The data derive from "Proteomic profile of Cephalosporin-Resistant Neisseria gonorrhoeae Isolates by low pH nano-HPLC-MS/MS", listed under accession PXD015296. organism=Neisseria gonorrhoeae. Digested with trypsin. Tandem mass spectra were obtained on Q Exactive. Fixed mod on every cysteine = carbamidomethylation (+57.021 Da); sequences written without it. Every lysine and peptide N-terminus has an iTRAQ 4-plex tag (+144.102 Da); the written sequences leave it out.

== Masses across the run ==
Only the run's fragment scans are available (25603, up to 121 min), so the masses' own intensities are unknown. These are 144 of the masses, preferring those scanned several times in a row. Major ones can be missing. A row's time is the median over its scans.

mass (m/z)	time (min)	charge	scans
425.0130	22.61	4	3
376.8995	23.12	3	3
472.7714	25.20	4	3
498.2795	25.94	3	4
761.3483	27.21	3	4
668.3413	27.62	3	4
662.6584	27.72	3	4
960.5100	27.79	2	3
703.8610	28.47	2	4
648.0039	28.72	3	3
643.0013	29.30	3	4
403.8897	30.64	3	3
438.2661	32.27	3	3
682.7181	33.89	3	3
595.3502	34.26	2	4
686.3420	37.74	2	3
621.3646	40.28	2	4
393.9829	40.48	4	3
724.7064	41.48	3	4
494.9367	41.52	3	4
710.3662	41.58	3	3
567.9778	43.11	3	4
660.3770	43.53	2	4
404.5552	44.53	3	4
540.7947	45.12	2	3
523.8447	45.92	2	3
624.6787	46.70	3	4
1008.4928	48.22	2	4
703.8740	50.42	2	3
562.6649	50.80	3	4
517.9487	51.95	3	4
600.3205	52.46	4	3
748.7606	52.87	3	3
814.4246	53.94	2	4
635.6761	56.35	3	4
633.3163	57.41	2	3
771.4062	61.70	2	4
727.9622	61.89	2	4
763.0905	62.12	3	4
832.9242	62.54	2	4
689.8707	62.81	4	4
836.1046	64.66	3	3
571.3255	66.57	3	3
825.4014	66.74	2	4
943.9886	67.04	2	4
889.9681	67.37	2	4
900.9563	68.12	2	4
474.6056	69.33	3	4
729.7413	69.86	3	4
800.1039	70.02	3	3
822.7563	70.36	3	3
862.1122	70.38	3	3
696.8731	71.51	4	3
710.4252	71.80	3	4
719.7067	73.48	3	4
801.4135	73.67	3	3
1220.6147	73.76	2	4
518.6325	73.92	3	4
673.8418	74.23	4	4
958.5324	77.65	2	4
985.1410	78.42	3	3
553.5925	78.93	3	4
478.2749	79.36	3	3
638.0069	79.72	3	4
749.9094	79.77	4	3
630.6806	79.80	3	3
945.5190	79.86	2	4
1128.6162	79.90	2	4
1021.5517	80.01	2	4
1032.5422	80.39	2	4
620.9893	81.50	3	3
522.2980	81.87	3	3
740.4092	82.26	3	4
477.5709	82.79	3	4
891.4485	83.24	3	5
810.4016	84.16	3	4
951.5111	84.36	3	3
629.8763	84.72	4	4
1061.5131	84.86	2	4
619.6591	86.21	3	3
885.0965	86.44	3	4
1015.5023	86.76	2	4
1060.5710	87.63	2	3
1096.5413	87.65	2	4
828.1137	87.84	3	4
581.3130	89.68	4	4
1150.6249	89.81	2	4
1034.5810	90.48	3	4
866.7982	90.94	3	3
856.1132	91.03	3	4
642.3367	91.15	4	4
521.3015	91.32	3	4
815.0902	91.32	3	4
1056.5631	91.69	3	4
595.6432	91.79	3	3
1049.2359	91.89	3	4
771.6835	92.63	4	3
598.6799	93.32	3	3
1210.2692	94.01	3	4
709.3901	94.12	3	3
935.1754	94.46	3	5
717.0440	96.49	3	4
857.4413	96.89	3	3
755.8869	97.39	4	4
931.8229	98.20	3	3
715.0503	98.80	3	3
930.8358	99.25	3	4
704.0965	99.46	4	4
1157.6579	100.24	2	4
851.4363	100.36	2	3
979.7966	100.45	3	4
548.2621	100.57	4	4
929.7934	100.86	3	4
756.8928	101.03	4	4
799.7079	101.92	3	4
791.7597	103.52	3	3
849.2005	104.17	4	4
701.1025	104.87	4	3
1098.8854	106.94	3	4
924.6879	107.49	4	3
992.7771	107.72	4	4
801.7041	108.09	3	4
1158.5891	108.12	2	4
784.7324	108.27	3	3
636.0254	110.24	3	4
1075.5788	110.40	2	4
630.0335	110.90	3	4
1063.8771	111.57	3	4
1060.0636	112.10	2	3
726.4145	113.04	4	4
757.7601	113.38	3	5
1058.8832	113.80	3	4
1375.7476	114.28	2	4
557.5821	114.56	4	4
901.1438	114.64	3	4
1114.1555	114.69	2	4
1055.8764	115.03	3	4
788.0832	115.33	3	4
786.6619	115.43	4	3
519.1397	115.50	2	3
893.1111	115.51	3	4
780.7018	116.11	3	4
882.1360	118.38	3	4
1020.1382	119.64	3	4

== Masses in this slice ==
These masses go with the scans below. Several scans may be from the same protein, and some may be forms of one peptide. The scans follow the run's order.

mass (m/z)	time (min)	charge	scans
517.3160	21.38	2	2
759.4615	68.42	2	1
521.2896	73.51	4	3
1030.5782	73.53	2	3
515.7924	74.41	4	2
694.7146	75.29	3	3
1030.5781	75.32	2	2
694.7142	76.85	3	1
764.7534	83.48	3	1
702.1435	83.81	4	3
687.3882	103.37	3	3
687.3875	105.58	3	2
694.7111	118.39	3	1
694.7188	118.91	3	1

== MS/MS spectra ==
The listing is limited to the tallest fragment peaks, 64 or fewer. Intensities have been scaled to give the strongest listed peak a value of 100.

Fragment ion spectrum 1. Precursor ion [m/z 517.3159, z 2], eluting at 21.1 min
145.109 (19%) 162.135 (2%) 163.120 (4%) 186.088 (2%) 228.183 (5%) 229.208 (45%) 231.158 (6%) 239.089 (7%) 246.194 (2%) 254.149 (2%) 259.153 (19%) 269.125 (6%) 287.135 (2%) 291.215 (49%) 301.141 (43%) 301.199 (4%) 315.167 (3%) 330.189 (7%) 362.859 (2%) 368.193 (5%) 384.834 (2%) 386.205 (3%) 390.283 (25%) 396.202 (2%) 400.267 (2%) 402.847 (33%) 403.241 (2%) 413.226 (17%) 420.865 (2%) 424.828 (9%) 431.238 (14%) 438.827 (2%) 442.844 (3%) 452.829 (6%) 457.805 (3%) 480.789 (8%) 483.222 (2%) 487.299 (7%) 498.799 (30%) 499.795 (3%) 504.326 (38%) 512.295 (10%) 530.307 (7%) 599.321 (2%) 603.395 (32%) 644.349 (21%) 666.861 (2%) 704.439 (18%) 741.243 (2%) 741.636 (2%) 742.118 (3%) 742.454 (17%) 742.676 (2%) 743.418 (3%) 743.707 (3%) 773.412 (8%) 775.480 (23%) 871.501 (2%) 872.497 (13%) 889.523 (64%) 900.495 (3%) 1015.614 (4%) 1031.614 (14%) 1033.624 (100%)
Explained peaks: 1033.624 parent, 291.215 y1, 504.326 y3, 603.395 y4, 390.283 y2, 775.480 y6, 644.349 b5, 259.153 b1, 145.109 intact tag, 704.439 y5, 413.226 b3-H2O, 431.238 b3, 512.295 b4-H2O, 330.189 b2, 487.299 y3-NH3, 530.307 b4, 231.158 a1, 743.418 b6, 315.167 int. TVN, 386.205 int. ATVN, 403.241 a3
Peptide call: NATVNVK (prob. 99%)
Protein: Periplasmic transport protein (mlaC, A0AB74ETK5)

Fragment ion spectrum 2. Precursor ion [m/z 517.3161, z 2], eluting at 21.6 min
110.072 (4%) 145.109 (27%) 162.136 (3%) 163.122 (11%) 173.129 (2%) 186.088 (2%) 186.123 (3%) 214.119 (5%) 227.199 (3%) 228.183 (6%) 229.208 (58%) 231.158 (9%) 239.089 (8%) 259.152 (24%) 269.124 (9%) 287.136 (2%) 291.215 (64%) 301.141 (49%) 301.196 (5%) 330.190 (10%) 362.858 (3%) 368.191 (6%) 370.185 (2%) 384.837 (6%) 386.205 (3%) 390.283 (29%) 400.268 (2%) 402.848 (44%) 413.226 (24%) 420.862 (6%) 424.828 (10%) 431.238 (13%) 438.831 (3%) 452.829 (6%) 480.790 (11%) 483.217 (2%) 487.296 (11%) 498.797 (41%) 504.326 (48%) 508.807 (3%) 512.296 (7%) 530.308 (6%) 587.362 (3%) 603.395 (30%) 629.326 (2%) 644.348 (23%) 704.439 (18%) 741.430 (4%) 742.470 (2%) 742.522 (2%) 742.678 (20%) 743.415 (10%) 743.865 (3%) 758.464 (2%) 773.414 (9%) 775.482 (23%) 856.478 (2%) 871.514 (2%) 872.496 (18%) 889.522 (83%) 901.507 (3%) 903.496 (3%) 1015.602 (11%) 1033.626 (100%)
The same precursor as scan 1. The peaks in common include scan 1's b5, b6, y1, y2, y3, y4, y5 and y6.
Explained peaks: 1033.626 parent, 291.215 y1, 504.326 y3, 603.395 y4, 390.283 y2, 145.109 intact tag, 413.226 b3-H2O, 259.152 b1, 775.482 y6, 644.348 b5, 704.439 y5, 431.238 b3, 487.296 y3-NH3, 743.415 b6, 330.190 b2, 231.158 a1, 512.296 b4-H2O, 530.308 b4, 386.205 int. ATVN, 508.807 parent-NH3++
Peptide call: NATVNVK (prob. 99%)
Protein: Periplasmic transport protein (mlaC, A0AB74ETK5)

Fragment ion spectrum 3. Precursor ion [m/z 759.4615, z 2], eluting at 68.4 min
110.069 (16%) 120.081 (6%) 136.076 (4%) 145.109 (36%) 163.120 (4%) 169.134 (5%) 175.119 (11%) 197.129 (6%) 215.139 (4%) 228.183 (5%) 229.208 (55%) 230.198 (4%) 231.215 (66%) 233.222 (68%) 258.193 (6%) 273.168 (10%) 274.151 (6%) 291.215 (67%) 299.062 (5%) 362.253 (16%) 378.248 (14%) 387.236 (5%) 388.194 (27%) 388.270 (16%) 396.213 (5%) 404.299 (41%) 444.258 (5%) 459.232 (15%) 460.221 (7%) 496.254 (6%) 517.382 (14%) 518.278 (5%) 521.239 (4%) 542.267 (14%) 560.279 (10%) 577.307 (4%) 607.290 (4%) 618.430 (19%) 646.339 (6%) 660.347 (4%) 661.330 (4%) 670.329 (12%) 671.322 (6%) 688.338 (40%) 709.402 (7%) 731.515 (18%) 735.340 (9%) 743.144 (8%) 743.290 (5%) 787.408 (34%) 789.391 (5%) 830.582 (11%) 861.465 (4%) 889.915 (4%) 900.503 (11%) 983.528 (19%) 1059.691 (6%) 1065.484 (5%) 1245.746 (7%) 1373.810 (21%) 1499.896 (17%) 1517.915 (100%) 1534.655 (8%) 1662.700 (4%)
Explained peaks: 1517.915 parent, 291.215 y1, 404.299 y2, 688.338 b5, 145.109 intact tag, 787.408 b6, 388.194 b2, 618.430 y4, 983.528 b8-H2O, 731.515 y5, 459.232 b3, 517.382 y3, 542.267 b4-H2O, 670.329 b5-H2O, 830.582 y6, 273.168 b1, 560.279 b4, 1245.746 y10, 1059.691 y8, 660.347 a5
Peptide call: QN[Deamidated]ATQVLTILK (prob. 95%)
Protein: Periplasmic transport protein (mlaC, A0AB74ETK5)

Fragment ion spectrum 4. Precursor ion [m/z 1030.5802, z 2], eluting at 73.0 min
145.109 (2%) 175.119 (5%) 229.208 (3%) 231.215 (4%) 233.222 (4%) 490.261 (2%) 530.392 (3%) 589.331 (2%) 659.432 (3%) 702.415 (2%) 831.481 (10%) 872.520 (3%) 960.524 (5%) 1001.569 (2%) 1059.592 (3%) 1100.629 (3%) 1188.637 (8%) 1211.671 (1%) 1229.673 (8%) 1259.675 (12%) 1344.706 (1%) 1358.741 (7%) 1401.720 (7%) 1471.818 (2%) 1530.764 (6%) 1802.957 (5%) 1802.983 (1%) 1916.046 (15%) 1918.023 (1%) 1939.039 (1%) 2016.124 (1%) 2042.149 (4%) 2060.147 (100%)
Explained peaks: 2060.147 parent, 1259.675 b9, 831.481 b5, 1229.673 y11, 1188.637 b8, 1401.720 y13, 1358.741 b10, 1530.764 y14, 1802.957 y15, 175.119 y1, 960.524 b6, 872.520 y8, 1059.592 b7, 659.432 b3, 530.392 b2, 1100.629 y10, 1471.818 b11, 1001.569 y9, 145.109 intact tag, 589.331 y5, 490.261 y4, 702.415 y6, 1344.706 y12, 1211.671 y11-H2O
Peptide call: LKEGDEVEAVIVTVDR (prob. 99%)
Protein: 30S ribosomal protein S1 (E8M63_01495, A0AAX2TSM8)

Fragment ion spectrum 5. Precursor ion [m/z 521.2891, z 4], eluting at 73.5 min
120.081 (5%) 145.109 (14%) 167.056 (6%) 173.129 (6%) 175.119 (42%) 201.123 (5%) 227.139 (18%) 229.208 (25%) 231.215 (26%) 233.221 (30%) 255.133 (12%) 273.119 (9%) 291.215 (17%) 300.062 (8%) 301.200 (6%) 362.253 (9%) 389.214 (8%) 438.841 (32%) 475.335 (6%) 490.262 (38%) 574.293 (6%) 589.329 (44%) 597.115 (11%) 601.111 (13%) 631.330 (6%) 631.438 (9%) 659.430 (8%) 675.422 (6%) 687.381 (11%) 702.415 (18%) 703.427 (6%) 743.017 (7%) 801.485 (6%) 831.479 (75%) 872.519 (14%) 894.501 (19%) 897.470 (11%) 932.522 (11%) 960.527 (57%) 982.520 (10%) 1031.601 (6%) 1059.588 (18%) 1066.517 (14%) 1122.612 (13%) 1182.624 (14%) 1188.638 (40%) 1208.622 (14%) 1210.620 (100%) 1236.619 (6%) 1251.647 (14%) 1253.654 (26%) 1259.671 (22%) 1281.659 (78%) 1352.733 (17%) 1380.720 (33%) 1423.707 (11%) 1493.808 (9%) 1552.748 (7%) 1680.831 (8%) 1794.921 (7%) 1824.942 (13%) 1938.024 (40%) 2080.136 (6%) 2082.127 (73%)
Against scan 4, this peptide measures about 21.98 Da heavier. The peaks in common include that scan's b5, b6, b7, y1, y4, y5, y6 and y8. Shifted by that mass: that scan's b8 to 1210.620, b9 to 1281.659, b10 to 1380.720, b11 to 1493.808, y10 to 1122.612.
Explained peaks: 1210.620 b8, 1281.659 b9, 831.479 b5, 2082.127 parent, 960.527 b6, 589.329 y5, 175.119 y1, 490.262 y4, 1380.720 b10, 1253.654 a9, 702.415 y6, 1059.588 b7, 1352.733 a10, 145.109 intact tag, 1251.647 y11, 872.519 y8, 1182.624 a8, 1824.942 y15, 1122.612 y10, 1423.707 y13, 1493.808 b11, 631.438 a3, 273.119 y2-NH3, 389.214 y3, 659.430 b3, 1552.748 y14, 173.129 int. VT-CO, 574.293 int. KEGD, 1031.601 a7, 801.485 y7, 201.123 int. VT
Peptide call: LKEGDEVEAVIVTVDR plus a sodium ion in place of a proton (+21.982 Da), site not determined (prob. 90%)
Protein: 30S ribosomal protein S1 (E8M63_01495, A0AAX2TSM8)

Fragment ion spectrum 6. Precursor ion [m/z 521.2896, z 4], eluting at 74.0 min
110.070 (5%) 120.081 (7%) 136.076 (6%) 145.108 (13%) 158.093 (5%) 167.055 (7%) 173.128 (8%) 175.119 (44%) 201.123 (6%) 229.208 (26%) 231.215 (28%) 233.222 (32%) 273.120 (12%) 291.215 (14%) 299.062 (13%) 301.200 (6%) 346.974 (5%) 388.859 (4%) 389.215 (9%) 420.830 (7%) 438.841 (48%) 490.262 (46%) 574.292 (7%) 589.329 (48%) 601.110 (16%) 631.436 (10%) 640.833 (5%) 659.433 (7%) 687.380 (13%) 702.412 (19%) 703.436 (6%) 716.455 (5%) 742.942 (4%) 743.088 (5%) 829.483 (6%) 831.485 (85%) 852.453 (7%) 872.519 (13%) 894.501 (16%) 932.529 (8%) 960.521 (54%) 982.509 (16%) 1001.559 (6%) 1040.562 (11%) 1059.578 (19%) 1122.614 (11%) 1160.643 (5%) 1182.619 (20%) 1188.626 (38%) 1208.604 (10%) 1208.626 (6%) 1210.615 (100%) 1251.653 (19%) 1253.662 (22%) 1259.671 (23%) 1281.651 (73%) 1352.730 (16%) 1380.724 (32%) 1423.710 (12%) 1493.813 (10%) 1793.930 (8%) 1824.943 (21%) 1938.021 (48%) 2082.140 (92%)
The same precursor as scan 5. A modification may sit on another residue here, which would move the fragments between the two sites. Recurring here: scan 5's y3, y4, y5, y6, y8, y11, y13 and y15.
Explained peaks: 1210.615 b8, 2082.140 parent, 831.485 b5, 1281.651 b9, 589.329 y5, 490.262 y4, 175.119 y1, 1380.724 b10, 1253.662 a9, 1824.943 y15, 1182.619 a8, 1251.653 y11, 702.412 y6, 1352.730 a10, 982.509 b6, 145.108 intact tag, 872.519 y8, 1423.710 y13, 273.120 y2-NH3, 1493.813 b11, 631.436 a3, 389.215 y3, 173.128 int. VT-CO, 574.292 int. KEGD, 659.433 b3, 201.123 int. VT, 1001.559 y9, 716.455 b4, 158.093 y1-NH3
Peptide call: LKEGDEVEAVIVTVDR with a sodium ion in place of a proton (+21.982 Da) (unlocalised) (prob. 90%)
Protein: 30S ribosomal protein S1 (E8M63_01495, A0AAX2TSM8)

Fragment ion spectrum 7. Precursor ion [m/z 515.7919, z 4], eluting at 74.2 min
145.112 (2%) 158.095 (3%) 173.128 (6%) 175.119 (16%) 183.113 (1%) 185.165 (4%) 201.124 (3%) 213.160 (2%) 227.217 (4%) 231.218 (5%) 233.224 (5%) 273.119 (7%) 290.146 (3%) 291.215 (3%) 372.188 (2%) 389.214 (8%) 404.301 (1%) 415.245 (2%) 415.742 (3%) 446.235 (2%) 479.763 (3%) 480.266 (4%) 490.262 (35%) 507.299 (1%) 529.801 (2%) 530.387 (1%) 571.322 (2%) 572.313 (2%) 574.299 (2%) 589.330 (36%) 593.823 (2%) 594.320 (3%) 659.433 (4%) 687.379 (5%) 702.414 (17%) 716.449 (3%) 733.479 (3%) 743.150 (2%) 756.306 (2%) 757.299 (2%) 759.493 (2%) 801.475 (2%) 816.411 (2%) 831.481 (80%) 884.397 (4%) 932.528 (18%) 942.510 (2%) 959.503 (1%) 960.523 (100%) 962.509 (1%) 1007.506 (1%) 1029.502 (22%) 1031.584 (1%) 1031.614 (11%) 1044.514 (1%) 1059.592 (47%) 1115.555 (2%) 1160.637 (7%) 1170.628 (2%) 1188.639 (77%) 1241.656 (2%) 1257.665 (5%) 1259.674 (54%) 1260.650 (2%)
Same neutral mass as scan 4, in a different charge state. Shared peaks include that scan's b6, b7, b8, b9, y1, y4, y5 and y6.
Explained peaks: 960.523 b6, 831.481 b5, 1188.639 b8, 1259.674 b9, 1059.592 b7, 589.330 y5, 490.262 y4, 932.528 a6, 702.414 y6, 175.119 y1, 389.214 y3, 273.119 y2-NH3, 1160.637 a8, 173.128 int. VT-CO, 659.433 b3, 185.165 int. VI-CO, 716.449 b4, 290.146 y2, 201.124 int. VT, 158.095 y1-NH3, 372.188 y3-NH3, 1170.628 b8-H2O, 571.322 y5-H2O, 213.160 int. VI, 801.475 y7, 574.299 int. KEGD, 1241.656 b9-H2O, 942.510 b6-H2O, 183.113 int. VT-H2O, 530.387 b2
Peptide call: LKEGDEVEAVIVTVDR (prob. 99%)
Protein: 30S ribosomal protein S1 (E8M63_01495, A0AAX2TSM8)

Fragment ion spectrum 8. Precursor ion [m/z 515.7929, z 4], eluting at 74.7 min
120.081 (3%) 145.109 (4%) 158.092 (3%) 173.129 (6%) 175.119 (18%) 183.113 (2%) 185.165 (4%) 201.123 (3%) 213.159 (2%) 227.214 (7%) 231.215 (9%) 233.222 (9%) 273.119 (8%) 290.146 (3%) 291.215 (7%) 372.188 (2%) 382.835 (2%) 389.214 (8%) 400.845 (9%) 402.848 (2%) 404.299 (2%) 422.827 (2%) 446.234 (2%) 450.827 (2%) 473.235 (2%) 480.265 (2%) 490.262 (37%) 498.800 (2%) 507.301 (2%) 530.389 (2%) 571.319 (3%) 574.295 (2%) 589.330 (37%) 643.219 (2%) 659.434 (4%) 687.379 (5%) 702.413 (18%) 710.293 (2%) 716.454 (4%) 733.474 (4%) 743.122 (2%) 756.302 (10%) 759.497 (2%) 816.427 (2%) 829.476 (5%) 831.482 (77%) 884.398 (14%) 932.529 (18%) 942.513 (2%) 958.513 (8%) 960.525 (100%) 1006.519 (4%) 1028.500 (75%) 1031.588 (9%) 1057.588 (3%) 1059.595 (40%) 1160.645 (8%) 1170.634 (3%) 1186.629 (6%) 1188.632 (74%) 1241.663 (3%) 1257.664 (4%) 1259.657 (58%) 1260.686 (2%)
The same neutral mass as scan 4, in a different charge state, but 2 min later. Shared peaks include that scan's b5, b6, b7, b8, y1, y4, y5 and y6.
Explained peaks: 960.525 b6, 831.482 b5, 1188.632 b8, 1059.595 b7, 589.330 y5, 490.262 y4, 702.413 y6, 932.529 a6, 175.119 y1, 389.214 y3, 1160.645 a8, 273.119 y2-NH3, 173.129 int. VT-CO, 659.434 b3, 716.454 b4, 185.165 int. VI-CO, 145.109 intact tag, 290.146 y2, 201.123 int. VT, 571.319 y5-H2O, 1241.663 b9-H2O, 1170.634 b8-H2O, 158.092 y1-NH3, 530.389 b2, 372.188 y3-NH3, 942.513 b6-H2O, 574.295 int. KEGD, 213.159 int. VI, 183.113 int. VT-H2O, 473.235 y4-NH3
Peptide call: LKEGDEVEAVIVTVDR (prob. 99%)
Protein: 30S ribosomal protein S1 (E8M63_01495, A0AAX2TSM8)

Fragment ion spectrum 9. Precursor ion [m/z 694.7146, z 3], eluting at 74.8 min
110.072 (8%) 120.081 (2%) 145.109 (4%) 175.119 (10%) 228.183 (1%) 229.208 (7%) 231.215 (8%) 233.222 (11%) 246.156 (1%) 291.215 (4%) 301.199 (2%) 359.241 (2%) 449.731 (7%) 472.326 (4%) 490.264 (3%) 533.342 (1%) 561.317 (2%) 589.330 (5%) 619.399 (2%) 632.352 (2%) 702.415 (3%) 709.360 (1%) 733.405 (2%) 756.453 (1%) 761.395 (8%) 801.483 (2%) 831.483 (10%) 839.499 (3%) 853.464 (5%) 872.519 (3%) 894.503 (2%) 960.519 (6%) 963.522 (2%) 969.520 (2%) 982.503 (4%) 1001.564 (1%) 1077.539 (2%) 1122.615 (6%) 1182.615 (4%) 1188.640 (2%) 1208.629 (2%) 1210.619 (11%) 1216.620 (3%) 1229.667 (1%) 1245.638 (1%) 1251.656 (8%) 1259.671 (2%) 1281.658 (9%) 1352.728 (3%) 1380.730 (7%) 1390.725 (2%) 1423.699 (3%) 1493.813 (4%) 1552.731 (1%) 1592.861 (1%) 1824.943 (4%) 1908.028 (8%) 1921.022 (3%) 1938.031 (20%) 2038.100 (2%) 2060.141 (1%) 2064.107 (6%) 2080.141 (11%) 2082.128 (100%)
Same neutral mass as scan 5, in a different charge state. A modification may sit on another residue here, which would move the fragments between the two sites. The peaks in common include scan 5's y5, y6, y7, y8, y11, y13, y14 and y15.
Explained peaks: 2082.128 parent, 1210.619 b8, 175.119 y1, 831.483 b5, 1281.658 b9, 1908.028 b15, 1251.656 y11, 1380.730 b10, 589.330 y5, 145.109 intact tag, 1824.943 y15, 1182.615 a8, 1493.813 b11, 982.503 b6, 1352.728 a10, 1423.699 y13, 872.519 y8, 702.415 y6, 490.264 y4, 801.483 y7, 1592.861 b12, 1001.564 y9, 1552.731 y14
Peptide call: LKEGDEVEAVIVTVDR with a sodium ion in place of a proton (+21.982 Da) (unlocalised) (prob. 90%)
Protein: 30S ribosomal protein S1 (E8M63_01495, A0AAX2TSM8)

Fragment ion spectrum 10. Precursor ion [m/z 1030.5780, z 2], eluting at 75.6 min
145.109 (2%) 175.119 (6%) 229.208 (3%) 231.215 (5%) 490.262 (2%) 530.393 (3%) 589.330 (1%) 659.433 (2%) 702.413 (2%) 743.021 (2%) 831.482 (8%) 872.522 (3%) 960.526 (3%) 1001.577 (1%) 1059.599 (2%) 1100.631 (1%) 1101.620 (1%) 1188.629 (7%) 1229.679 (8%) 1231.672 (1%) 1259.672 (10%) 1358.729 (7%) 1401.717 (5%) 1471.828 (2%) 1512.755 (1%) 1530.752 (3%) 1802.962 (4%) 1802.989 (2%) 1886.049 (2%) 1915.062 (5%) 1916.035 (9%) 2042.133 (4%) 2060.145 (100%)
Same neutral mass as scan 8, in a different charge state. Recurring here: that scan's b5, b6, b7, b8, y1, y4, y5 and y6.
Explained peaks: 2060.145 parent, 1259.672 b9, 831.482 b5, 1229.679 y11, 1358.729 b10, 1188.629 b8, 175.119 y1, 1401.717 y13, 1802.962 y15, 1530.752 y14, 872.522 y8, 530.393 b2, 960.526 b6, 145.109 intact tag, 659.433 b3, 1471.828 b11, 1059.599 b7, 1886.049 b15, 702.413 y6, 490.262 y4, 1100.631 y10, 589.330 y5, 1231.672 a9, 1512.755 y14-H2O
Peptide call: LKEGDEVEAVIVTVDR (prob. 99%)
Protein: 30S ribosomal protein S1 (E8M63_01495, A0AAX2TSM8)

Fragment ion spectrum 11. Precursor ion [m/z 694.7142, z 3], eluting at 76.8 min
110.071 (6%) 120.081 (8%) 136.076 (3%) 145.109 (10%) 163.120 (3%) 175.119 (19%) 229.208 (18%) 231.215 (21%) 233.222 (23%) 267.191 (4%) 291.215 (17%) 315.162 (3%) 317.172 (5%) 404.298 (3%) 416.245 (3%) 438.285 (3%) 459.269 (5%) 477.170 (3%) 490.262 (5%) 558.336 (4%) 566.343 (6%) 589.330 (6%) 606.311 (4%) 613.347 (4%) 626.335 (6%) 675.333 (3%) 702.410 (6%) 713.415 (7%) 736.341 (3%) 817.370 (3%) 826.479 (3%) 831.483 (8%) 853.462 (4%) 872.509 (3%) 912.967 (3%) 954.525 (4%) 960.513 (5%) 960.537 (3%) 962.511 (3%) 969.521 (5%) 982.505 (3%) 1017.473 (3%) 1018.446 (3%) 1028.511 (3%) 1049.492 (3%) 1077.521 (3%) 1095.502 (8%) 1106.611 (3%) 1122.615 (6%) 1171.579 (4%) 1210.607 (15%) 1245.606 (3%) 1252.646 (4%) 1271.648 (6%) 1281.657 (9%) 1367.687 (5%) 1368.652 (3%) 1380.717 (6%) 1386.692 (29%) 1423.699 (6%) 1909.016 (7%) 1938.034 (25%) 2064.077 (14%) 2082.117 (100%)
Same precursor as scan 9, but 2 min later. Recurring here: that scan's b9, b10, y1, y4, y5, y6, y8 and y13.
Explained peaks: 2082.117 parent, 175.119 y1, 1210.607 b8, 145.109 intact tag, 1281.657 b9, 831.483 b5, 589.330 y5, 702.410 y6, 1423.699 y13, 626.335 y11++, 1380.717 b10, 490.262 y4, 954.525 b15++, 982.505 b6, 416.245 b5++, 912.967 y15++, 675.333 y12-NH3++, 872.509 y8
Peptide call: LKEGDEVEAVIVTVDR + a sodium ion in place of a proton (+21.982 Da) (site open) (prob. 90%)
Protein: 30S ribosomal protein S1 (E8M63_01495, A0AAX2TSM8)

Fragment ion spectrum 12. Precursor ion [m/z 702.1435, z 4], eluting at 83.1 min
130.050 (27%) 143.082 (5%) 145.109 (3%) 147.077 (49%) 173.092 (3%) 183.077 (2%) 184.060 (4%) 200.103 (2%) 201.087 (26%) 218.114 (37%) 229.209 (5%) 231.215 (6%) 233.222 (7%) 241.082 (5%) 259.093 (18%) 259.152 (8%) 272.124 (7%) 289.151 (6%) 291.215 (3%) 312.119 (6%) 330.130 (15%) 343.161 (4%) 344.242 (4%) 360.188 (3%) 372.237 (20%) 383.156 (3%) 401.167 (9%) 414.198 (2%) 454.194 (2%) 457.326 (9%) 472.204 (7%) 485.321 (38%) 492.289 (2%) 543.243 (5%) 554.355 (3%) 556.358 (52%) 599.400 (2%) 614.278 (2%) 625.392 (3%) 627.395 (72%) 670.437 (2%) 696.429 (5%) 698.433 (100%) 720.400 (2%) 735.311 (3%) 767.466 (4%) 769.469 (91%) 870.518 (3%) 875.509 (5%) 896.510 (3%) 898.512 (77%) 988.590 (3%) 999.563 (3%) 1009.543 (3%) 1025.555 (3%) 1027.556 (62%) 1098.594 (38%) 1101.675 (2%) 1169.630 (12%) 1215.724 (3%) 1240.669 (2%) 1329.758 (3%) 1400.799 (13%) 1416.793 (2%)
Explained peaks: 875.509 b5, 291.215 y1, 145.109 intact tag, 988.590 b6, 1215.724 b8, 1329.758 b9, 1416.793 b10, 492.289 y3, 720.400 y5, 1101.675 b7
Peptide call: SEKLEILNNSITIDNIDLSNK (prob. 90%)
Protein: ComF family protein (E8M63_06565, A0AAQ1E0J3)

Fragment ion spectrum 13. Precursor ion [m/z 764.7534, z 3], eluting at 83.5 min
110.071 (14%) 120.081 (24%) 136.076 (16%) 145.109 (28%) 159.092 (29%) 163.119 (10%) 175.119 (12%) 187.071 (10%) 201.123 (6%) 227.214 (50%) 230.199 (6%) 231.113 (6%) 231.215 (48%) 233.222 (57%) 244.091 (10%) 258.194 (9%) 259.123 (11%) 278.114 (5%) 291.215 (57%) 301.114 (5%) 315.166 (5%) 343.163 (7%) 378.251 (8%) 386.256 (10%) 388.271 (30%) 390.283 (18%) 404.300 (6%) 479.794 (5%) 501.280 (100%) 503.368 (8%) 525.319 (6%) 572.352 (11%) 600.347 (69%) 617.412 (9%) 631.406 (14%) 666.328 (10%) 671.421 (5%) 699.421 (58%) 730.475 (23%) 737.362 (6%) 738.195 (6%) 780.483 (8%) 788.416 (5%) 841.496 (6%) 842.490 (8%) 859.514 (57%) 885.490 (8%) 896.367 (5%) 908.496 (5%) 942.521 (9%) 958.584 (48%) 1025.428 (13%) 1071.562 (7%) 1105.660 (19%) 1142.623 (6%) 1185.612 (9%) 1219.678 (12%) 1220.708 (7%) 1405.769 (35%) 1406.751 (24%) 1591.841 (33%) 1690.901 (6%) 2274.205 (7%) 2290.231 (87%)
Explained peaks: none made
Peptide call: no peptide assigned
Seems to contain ions of: IGADVVWGENFVEVSRPK (3+), giving 291.215 y1, 501.280 b4, 600.347 b5, 699.421 b6, 859.514 y6, 885.490 b7, 942.521 b8, 958.584 y7, 1071.562 b9, 1591.841 y12, 1690.901 y13

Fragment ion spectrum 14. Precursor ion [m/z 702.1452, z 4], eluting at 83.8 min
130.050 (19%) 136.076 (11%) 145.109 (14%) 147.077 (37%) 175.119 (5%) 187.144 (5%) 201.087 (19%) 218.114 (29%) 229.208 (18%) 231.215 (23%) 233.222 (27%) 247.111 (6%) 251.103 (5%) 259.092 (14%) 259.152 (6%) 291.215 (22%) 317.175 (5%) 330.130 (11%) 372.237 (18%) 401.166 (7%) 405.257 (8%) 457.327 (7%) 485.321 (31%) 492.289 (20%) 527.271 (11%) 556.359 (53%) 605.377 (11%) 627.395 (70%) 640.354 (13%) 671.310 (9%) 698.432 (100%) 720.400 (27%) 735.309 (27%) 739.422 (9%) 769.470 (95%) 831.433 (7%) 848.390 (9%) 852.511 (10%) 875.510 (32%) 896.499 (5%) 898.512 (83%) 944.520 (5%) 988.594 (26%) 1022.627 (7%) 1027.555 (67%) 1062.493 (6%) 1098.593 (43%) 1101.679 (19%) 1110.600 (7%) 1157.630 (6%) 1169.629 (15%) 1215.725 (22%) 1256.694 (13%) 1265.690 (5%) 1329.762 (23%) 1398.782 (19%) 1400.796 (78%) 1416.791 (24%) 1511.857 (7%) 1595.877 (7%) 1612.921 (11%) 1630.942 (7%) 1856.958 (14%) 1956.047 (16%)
The same precursor as scan 12. The peaks in common include that scan's b6, b7, b8, b9, b10, y1, y3 and y5.
Explained peaks: 875.510 b5, 720.400 y5, 988.594 b6, 1416.791 b10, 1329.762 b9, 1215.725 b8, 291.215 y1, 492.289 y3, 1398.782 b10-H2O, 1101.679 b7, 1956.047 b15-NH3, 145.109 intact tag, 1612.921 b12-H2O, 605.377 y4, 405.257 y2, 1511.857 b11-H2O, 1630.942 b12, 1157.630 b18++
Peptide call: SEKLEILNNSITIDNIDLSNK (prob. 99%)
Protein: ComF family protein (E8M63_06565, A0AAQ1E0J3)

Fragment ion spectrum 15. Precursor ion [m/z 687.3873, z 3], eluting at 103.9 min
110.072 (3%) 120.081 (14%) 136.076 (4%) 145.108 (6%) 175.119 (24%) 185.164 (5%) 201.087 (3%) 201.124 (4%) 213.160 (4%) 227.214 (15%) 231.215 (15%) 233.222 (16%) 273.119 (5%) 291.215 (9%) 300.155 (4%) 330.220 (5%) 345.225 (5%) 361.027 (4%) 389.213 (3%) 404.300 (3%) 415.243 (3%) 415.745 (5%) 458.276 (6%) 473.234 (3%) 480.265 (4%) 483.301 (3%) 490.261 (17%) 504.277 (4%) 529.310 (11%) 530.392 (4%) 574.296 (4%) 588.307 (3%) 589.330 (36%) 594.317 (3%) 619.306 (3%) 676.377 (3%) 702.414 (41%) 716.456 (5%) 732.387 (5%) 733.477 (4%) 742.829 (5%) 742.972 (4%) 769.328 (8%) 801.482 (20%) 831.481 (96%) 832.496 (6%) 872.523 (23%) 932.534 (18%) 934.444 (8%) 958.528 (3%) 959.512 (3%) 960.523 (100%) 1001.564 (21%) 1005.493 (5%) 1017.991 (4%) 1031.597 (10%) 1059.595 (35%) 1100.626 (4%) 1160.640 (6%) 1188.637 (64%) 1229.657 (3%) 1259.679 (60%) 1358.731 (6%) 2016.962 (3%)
The same neutral mass as scan 10, in a different charge state, but 28 min later. The peaks in common include that scan's b10, y1, y4, y5, y6, y8, y10 and y11.
Explained peaks: 960.523 b6, 831.481 b5, 1188.637 b8, 1259.679 b9, 702.414 y6, 589.330 y5, 1059.595 b7, 175.119 y1, 872.523 y8, 1001.564 y9, 801.482 y7, 932.534 a6, 490.261 y4, 1031.597 a7, 1160.640 a8, 1358.731 b10, 145.108 intact tag, 273.119 y2-NH3, 716.456 b4, 330.220 b3++, 185.164 int. VI-CO, 574.296 int. KEGD, 213.160 int. VI, 300.155 int. VEA, 1100.626 y10, 201.124 int. VT, 530.392 b2, 389.213 y3, 473.234 y4-NH3, 201.087 int. EA, 1229.657 y11
Peptide call: LKEGDEVEAVIVTVDR (prob. 99%)
Protein: 30S ribosomal protein S1 (E8M63_01495, A0AAX2TSM8)

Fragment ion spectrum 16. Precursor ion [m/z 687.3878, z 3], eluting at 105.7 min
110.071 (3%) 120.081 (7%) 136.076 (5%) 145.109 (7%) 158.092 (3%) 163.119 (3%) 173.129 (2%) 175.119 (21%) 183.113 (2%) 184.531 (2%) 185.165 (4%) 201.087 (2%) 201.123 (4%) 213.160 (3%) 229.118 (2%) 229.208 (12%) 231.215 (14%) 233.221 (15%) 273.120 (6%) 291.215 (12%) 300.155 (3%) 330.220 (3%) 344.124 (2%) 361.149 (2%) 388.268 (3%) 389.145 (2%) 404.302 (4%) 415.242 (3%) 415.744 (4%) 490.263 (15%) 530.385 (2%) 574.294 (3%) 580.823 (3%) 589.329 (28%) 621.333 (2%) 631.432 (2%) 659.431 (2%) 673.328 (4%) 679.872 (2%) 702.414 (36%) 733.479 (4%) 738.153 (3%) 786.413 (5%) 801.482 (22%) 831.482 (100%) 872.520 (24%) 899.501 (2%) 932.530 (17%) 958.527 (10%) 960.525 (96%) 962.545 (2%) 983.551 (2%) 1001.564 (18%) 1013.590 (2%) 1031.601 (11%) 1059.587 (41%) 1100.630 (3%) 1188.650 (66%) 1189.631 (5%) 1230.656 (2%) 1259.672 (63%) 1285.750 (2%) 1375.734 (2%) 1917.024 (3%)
The same neutral mass as scan 10, at another charge, but 30 min later. The peaks in common include scan 10's b7, b9, y1, y4, y5, y6, y8 and y10.
Explained peaks: 831.482 b5, 960.525 b6, 1259.672 b9, 1059.587 b7, 702.414 y6, 589.329 y5, 872.520 y8, 801.482 y7, 175.119 y1, 1001.564 y9, 932.530 a6, 490.263 y4, 1031.601 a7, 145.109 intact tag, 273.120 y2-NH3, 201.123 int. VT, 185.165 int. VI-CO, 213.160 int. VI, 300.155 int. VEA, 574.294 int. KEGD, 330.220 b3++, 1100.630 y10, 158.092 y1-NH3, 659.431 b3, 201.087 int. EA, 173.129 int. VT-CO, 679.872 b10++, 983.551 y9-H2O, 621.333 b9-H2O++, 631.432 a3, 229.118 int. EV, 183.113 int. VT-H2O, 530.385 b2
Peptide call: LKEGDEVEAVIVTVDR (prob. 99%)
Protein: 30S ribosomal protein S1 (E8M63_01495, A0AAX2TSM8)

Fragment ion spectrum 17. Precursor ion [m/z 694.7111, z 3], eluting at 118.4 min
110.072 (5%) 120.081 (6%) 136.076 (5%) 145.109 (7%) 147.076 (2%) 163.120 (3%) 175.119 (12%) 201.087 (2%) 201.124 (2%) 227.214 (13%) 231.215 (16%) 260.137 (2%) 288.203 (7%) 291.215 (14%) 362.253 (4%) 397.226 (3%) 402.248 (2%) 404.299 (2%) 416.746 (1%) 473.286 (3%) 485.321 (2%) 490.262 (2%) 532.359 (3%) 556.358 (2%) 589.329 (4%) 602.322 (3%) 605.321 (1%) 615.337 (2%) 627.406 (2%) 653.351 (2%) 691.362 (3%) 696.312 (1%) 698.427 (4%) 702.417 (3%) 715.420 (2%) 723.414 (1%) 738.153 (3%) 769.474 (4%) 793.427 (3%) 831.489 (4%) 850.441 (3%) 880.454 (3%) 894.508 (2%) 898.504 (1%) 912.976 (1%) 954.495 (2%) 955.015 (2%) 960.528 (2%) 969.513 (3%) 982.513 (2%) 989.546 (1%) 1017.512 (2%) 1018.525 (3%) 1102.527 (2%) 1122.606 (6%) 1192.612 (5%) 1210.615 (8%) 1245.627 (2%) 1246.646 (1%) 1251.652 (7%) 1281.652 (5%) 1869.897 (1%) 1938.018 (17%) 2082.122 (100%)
The same precursor as scan 11, but 42 min later. A modification may sit on another residue here, which would move the fragments between the two sites. The peaks in common include scan 11's b5, b8, b9, y1, y4, y5, y6 and y15++.
Explained peaks: 2082.122 parent, 175.119 y1, 1210.615 b8, 145.109 intact tag, 1251.652 y11, 1122.606 y10, 1281.652 b9, 1192.612 b8-H2O, 831.489 b5, 589.329 y5, 702.417 y6, 960.528 b6, 490.262 y4, 912.976 y15++
Peptide call: LKEGDEVEAVIVTVDR and a sodium ion in place of a proton (+21.982 Da), position not fixed by the fragments (prob. 90%)
Protein: 30S ribosomal protein S1 (E8M63_01495, A0AAX2TSM8)

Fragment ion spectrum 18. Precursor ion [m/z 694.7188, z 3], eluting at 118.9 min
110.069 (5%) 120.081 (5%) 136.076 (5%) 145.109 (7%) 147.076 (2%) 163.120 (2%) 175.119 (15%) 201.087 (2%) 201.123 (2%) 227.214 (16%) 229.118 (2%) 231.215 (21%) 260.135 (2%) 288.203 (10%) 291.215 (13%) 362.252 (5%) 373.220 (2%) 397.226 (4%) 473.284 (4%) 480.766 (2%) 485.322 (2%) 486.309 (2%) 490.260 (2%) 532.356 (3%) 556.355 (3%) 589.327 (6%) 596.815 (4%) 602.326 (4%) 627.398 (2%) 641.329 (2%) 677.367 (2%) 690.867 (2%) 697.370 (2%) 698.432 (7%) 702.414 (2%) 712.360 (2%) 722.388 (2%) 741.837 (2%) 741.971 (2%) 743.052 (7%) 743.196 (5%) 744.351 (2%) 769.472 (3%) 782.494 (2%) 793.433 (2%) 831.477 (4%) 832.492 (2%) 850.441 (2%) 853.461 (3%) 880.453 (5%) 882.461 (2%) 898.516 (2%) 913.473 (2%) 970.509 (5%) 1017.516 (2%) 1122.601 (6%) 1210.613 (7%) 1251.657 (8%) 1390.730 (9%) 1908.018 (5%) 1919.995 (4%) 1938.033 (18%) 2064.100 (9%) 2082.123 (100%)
Same neutral mass as scan 6, in a different charge state, but 45 min later. A modification may sit on another residue here, which would move the fragments between the two sites. Shared peaks include scan 6's b5, b8, y1, y4, y5, y6 and y11.
Explained peaks: 2082.123 parent, 175.119 y1, 1251.657 y11, 698.432 b4-H2O, 1210.613 b8, 145.109 intact tag, 1122.601 y10, 589.327 y5, 1908.018 b15, 831.477 b5, 596.815 b8-H2O++, 702.414 y6, 712.360 y13++, 641.329 b9++, 490.260 y4, 690.867 b10++, 480.766 b6++
Peptide call: LKEGDEVEAVIVTVDR, carrying a sodium ion in place of a proton (+21.982 Da) at an undetermined site (prob. 90%)
Protein: 30S ribosomal protein S1 (E8M63_01495, A0AAX2TSM8)

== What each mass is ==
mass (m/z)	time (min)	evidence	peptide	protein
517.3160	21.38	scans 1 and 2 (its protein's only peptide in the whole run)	NATVNVK	mlaC (rests on one peptide)
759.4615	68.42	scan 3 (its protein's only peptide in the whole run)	QN[Deamidated]ATQVLTILK	mlaC (rests on one peptide)
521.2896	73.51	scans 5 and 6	LKEGDEVEAVIVTVDR with a sodium ion in place of a proton (+21.982 Da) (unlocalised)	30S ribosomal protein S1 (A0AAX2TSM8)
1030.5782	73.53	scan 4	LKEGDEVEAVIVTVDR	30S ribosomal protein S1 (A0AAX2TSM8)
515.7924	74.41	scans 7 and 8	LKEGDEVEAVIVTVDR	30S ribosomal protein S1 (A0AAX2TSM8)
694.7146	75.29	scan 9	LKEGDEVEAVIVTVDR and a sodium ion in place of a proton (+21.982 Da), position not fixed by the fragments	30S ribosomal protein S1 (A0AAX2TSM8)
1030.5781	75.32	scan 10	LKEGDEVEAVIVTVDR	30S ribosomal protein S1 (A0AAX2TSM8)
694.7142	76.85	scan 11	LKEGDEVEAVIVTVDR with a sodium ion in place of a proton (+21.982 Da); the site is not settled	30S ribosomal protein S1 (A0AAX2TSM8)
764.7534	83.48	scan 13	no label	-
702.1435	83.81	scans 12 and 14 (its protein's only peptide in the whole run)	SEKLEILNNSITIDNIDLSNK	ComF family protein (A0AAQ1E0J3) (rests on one peptide)
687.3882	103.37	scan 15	LKEGDEVEAVIVTVDR	30S ribosomal protein S1 (A0AAX2TSM8)
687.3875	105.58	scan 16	LKEGDEVEAVIVTVDR	30S ribosomal protein S1 (A0AAX2TSM8)
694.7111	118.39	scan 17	LKEGDEVEAVIVTVDR with a sodium ion in place of a proton (+21.982 Da); the site is not settled	30S ribosomal protein S1 (A0AAX2TSM8)
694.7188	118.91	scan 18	LKEGDEVEAVIVTVDR with a sodium ion in place of a proton (+21.982 Da); the site is not settled	30S ribosomal protein S1 (A0AAX2TSM8)

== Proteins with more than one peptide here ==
- Scans 1, 2 and 3: 2 peptides of Periplasmic transport protein (mlaC, A0AB74ETK5). These scans cover residues 33-43 and 108-114 of its 196 residues.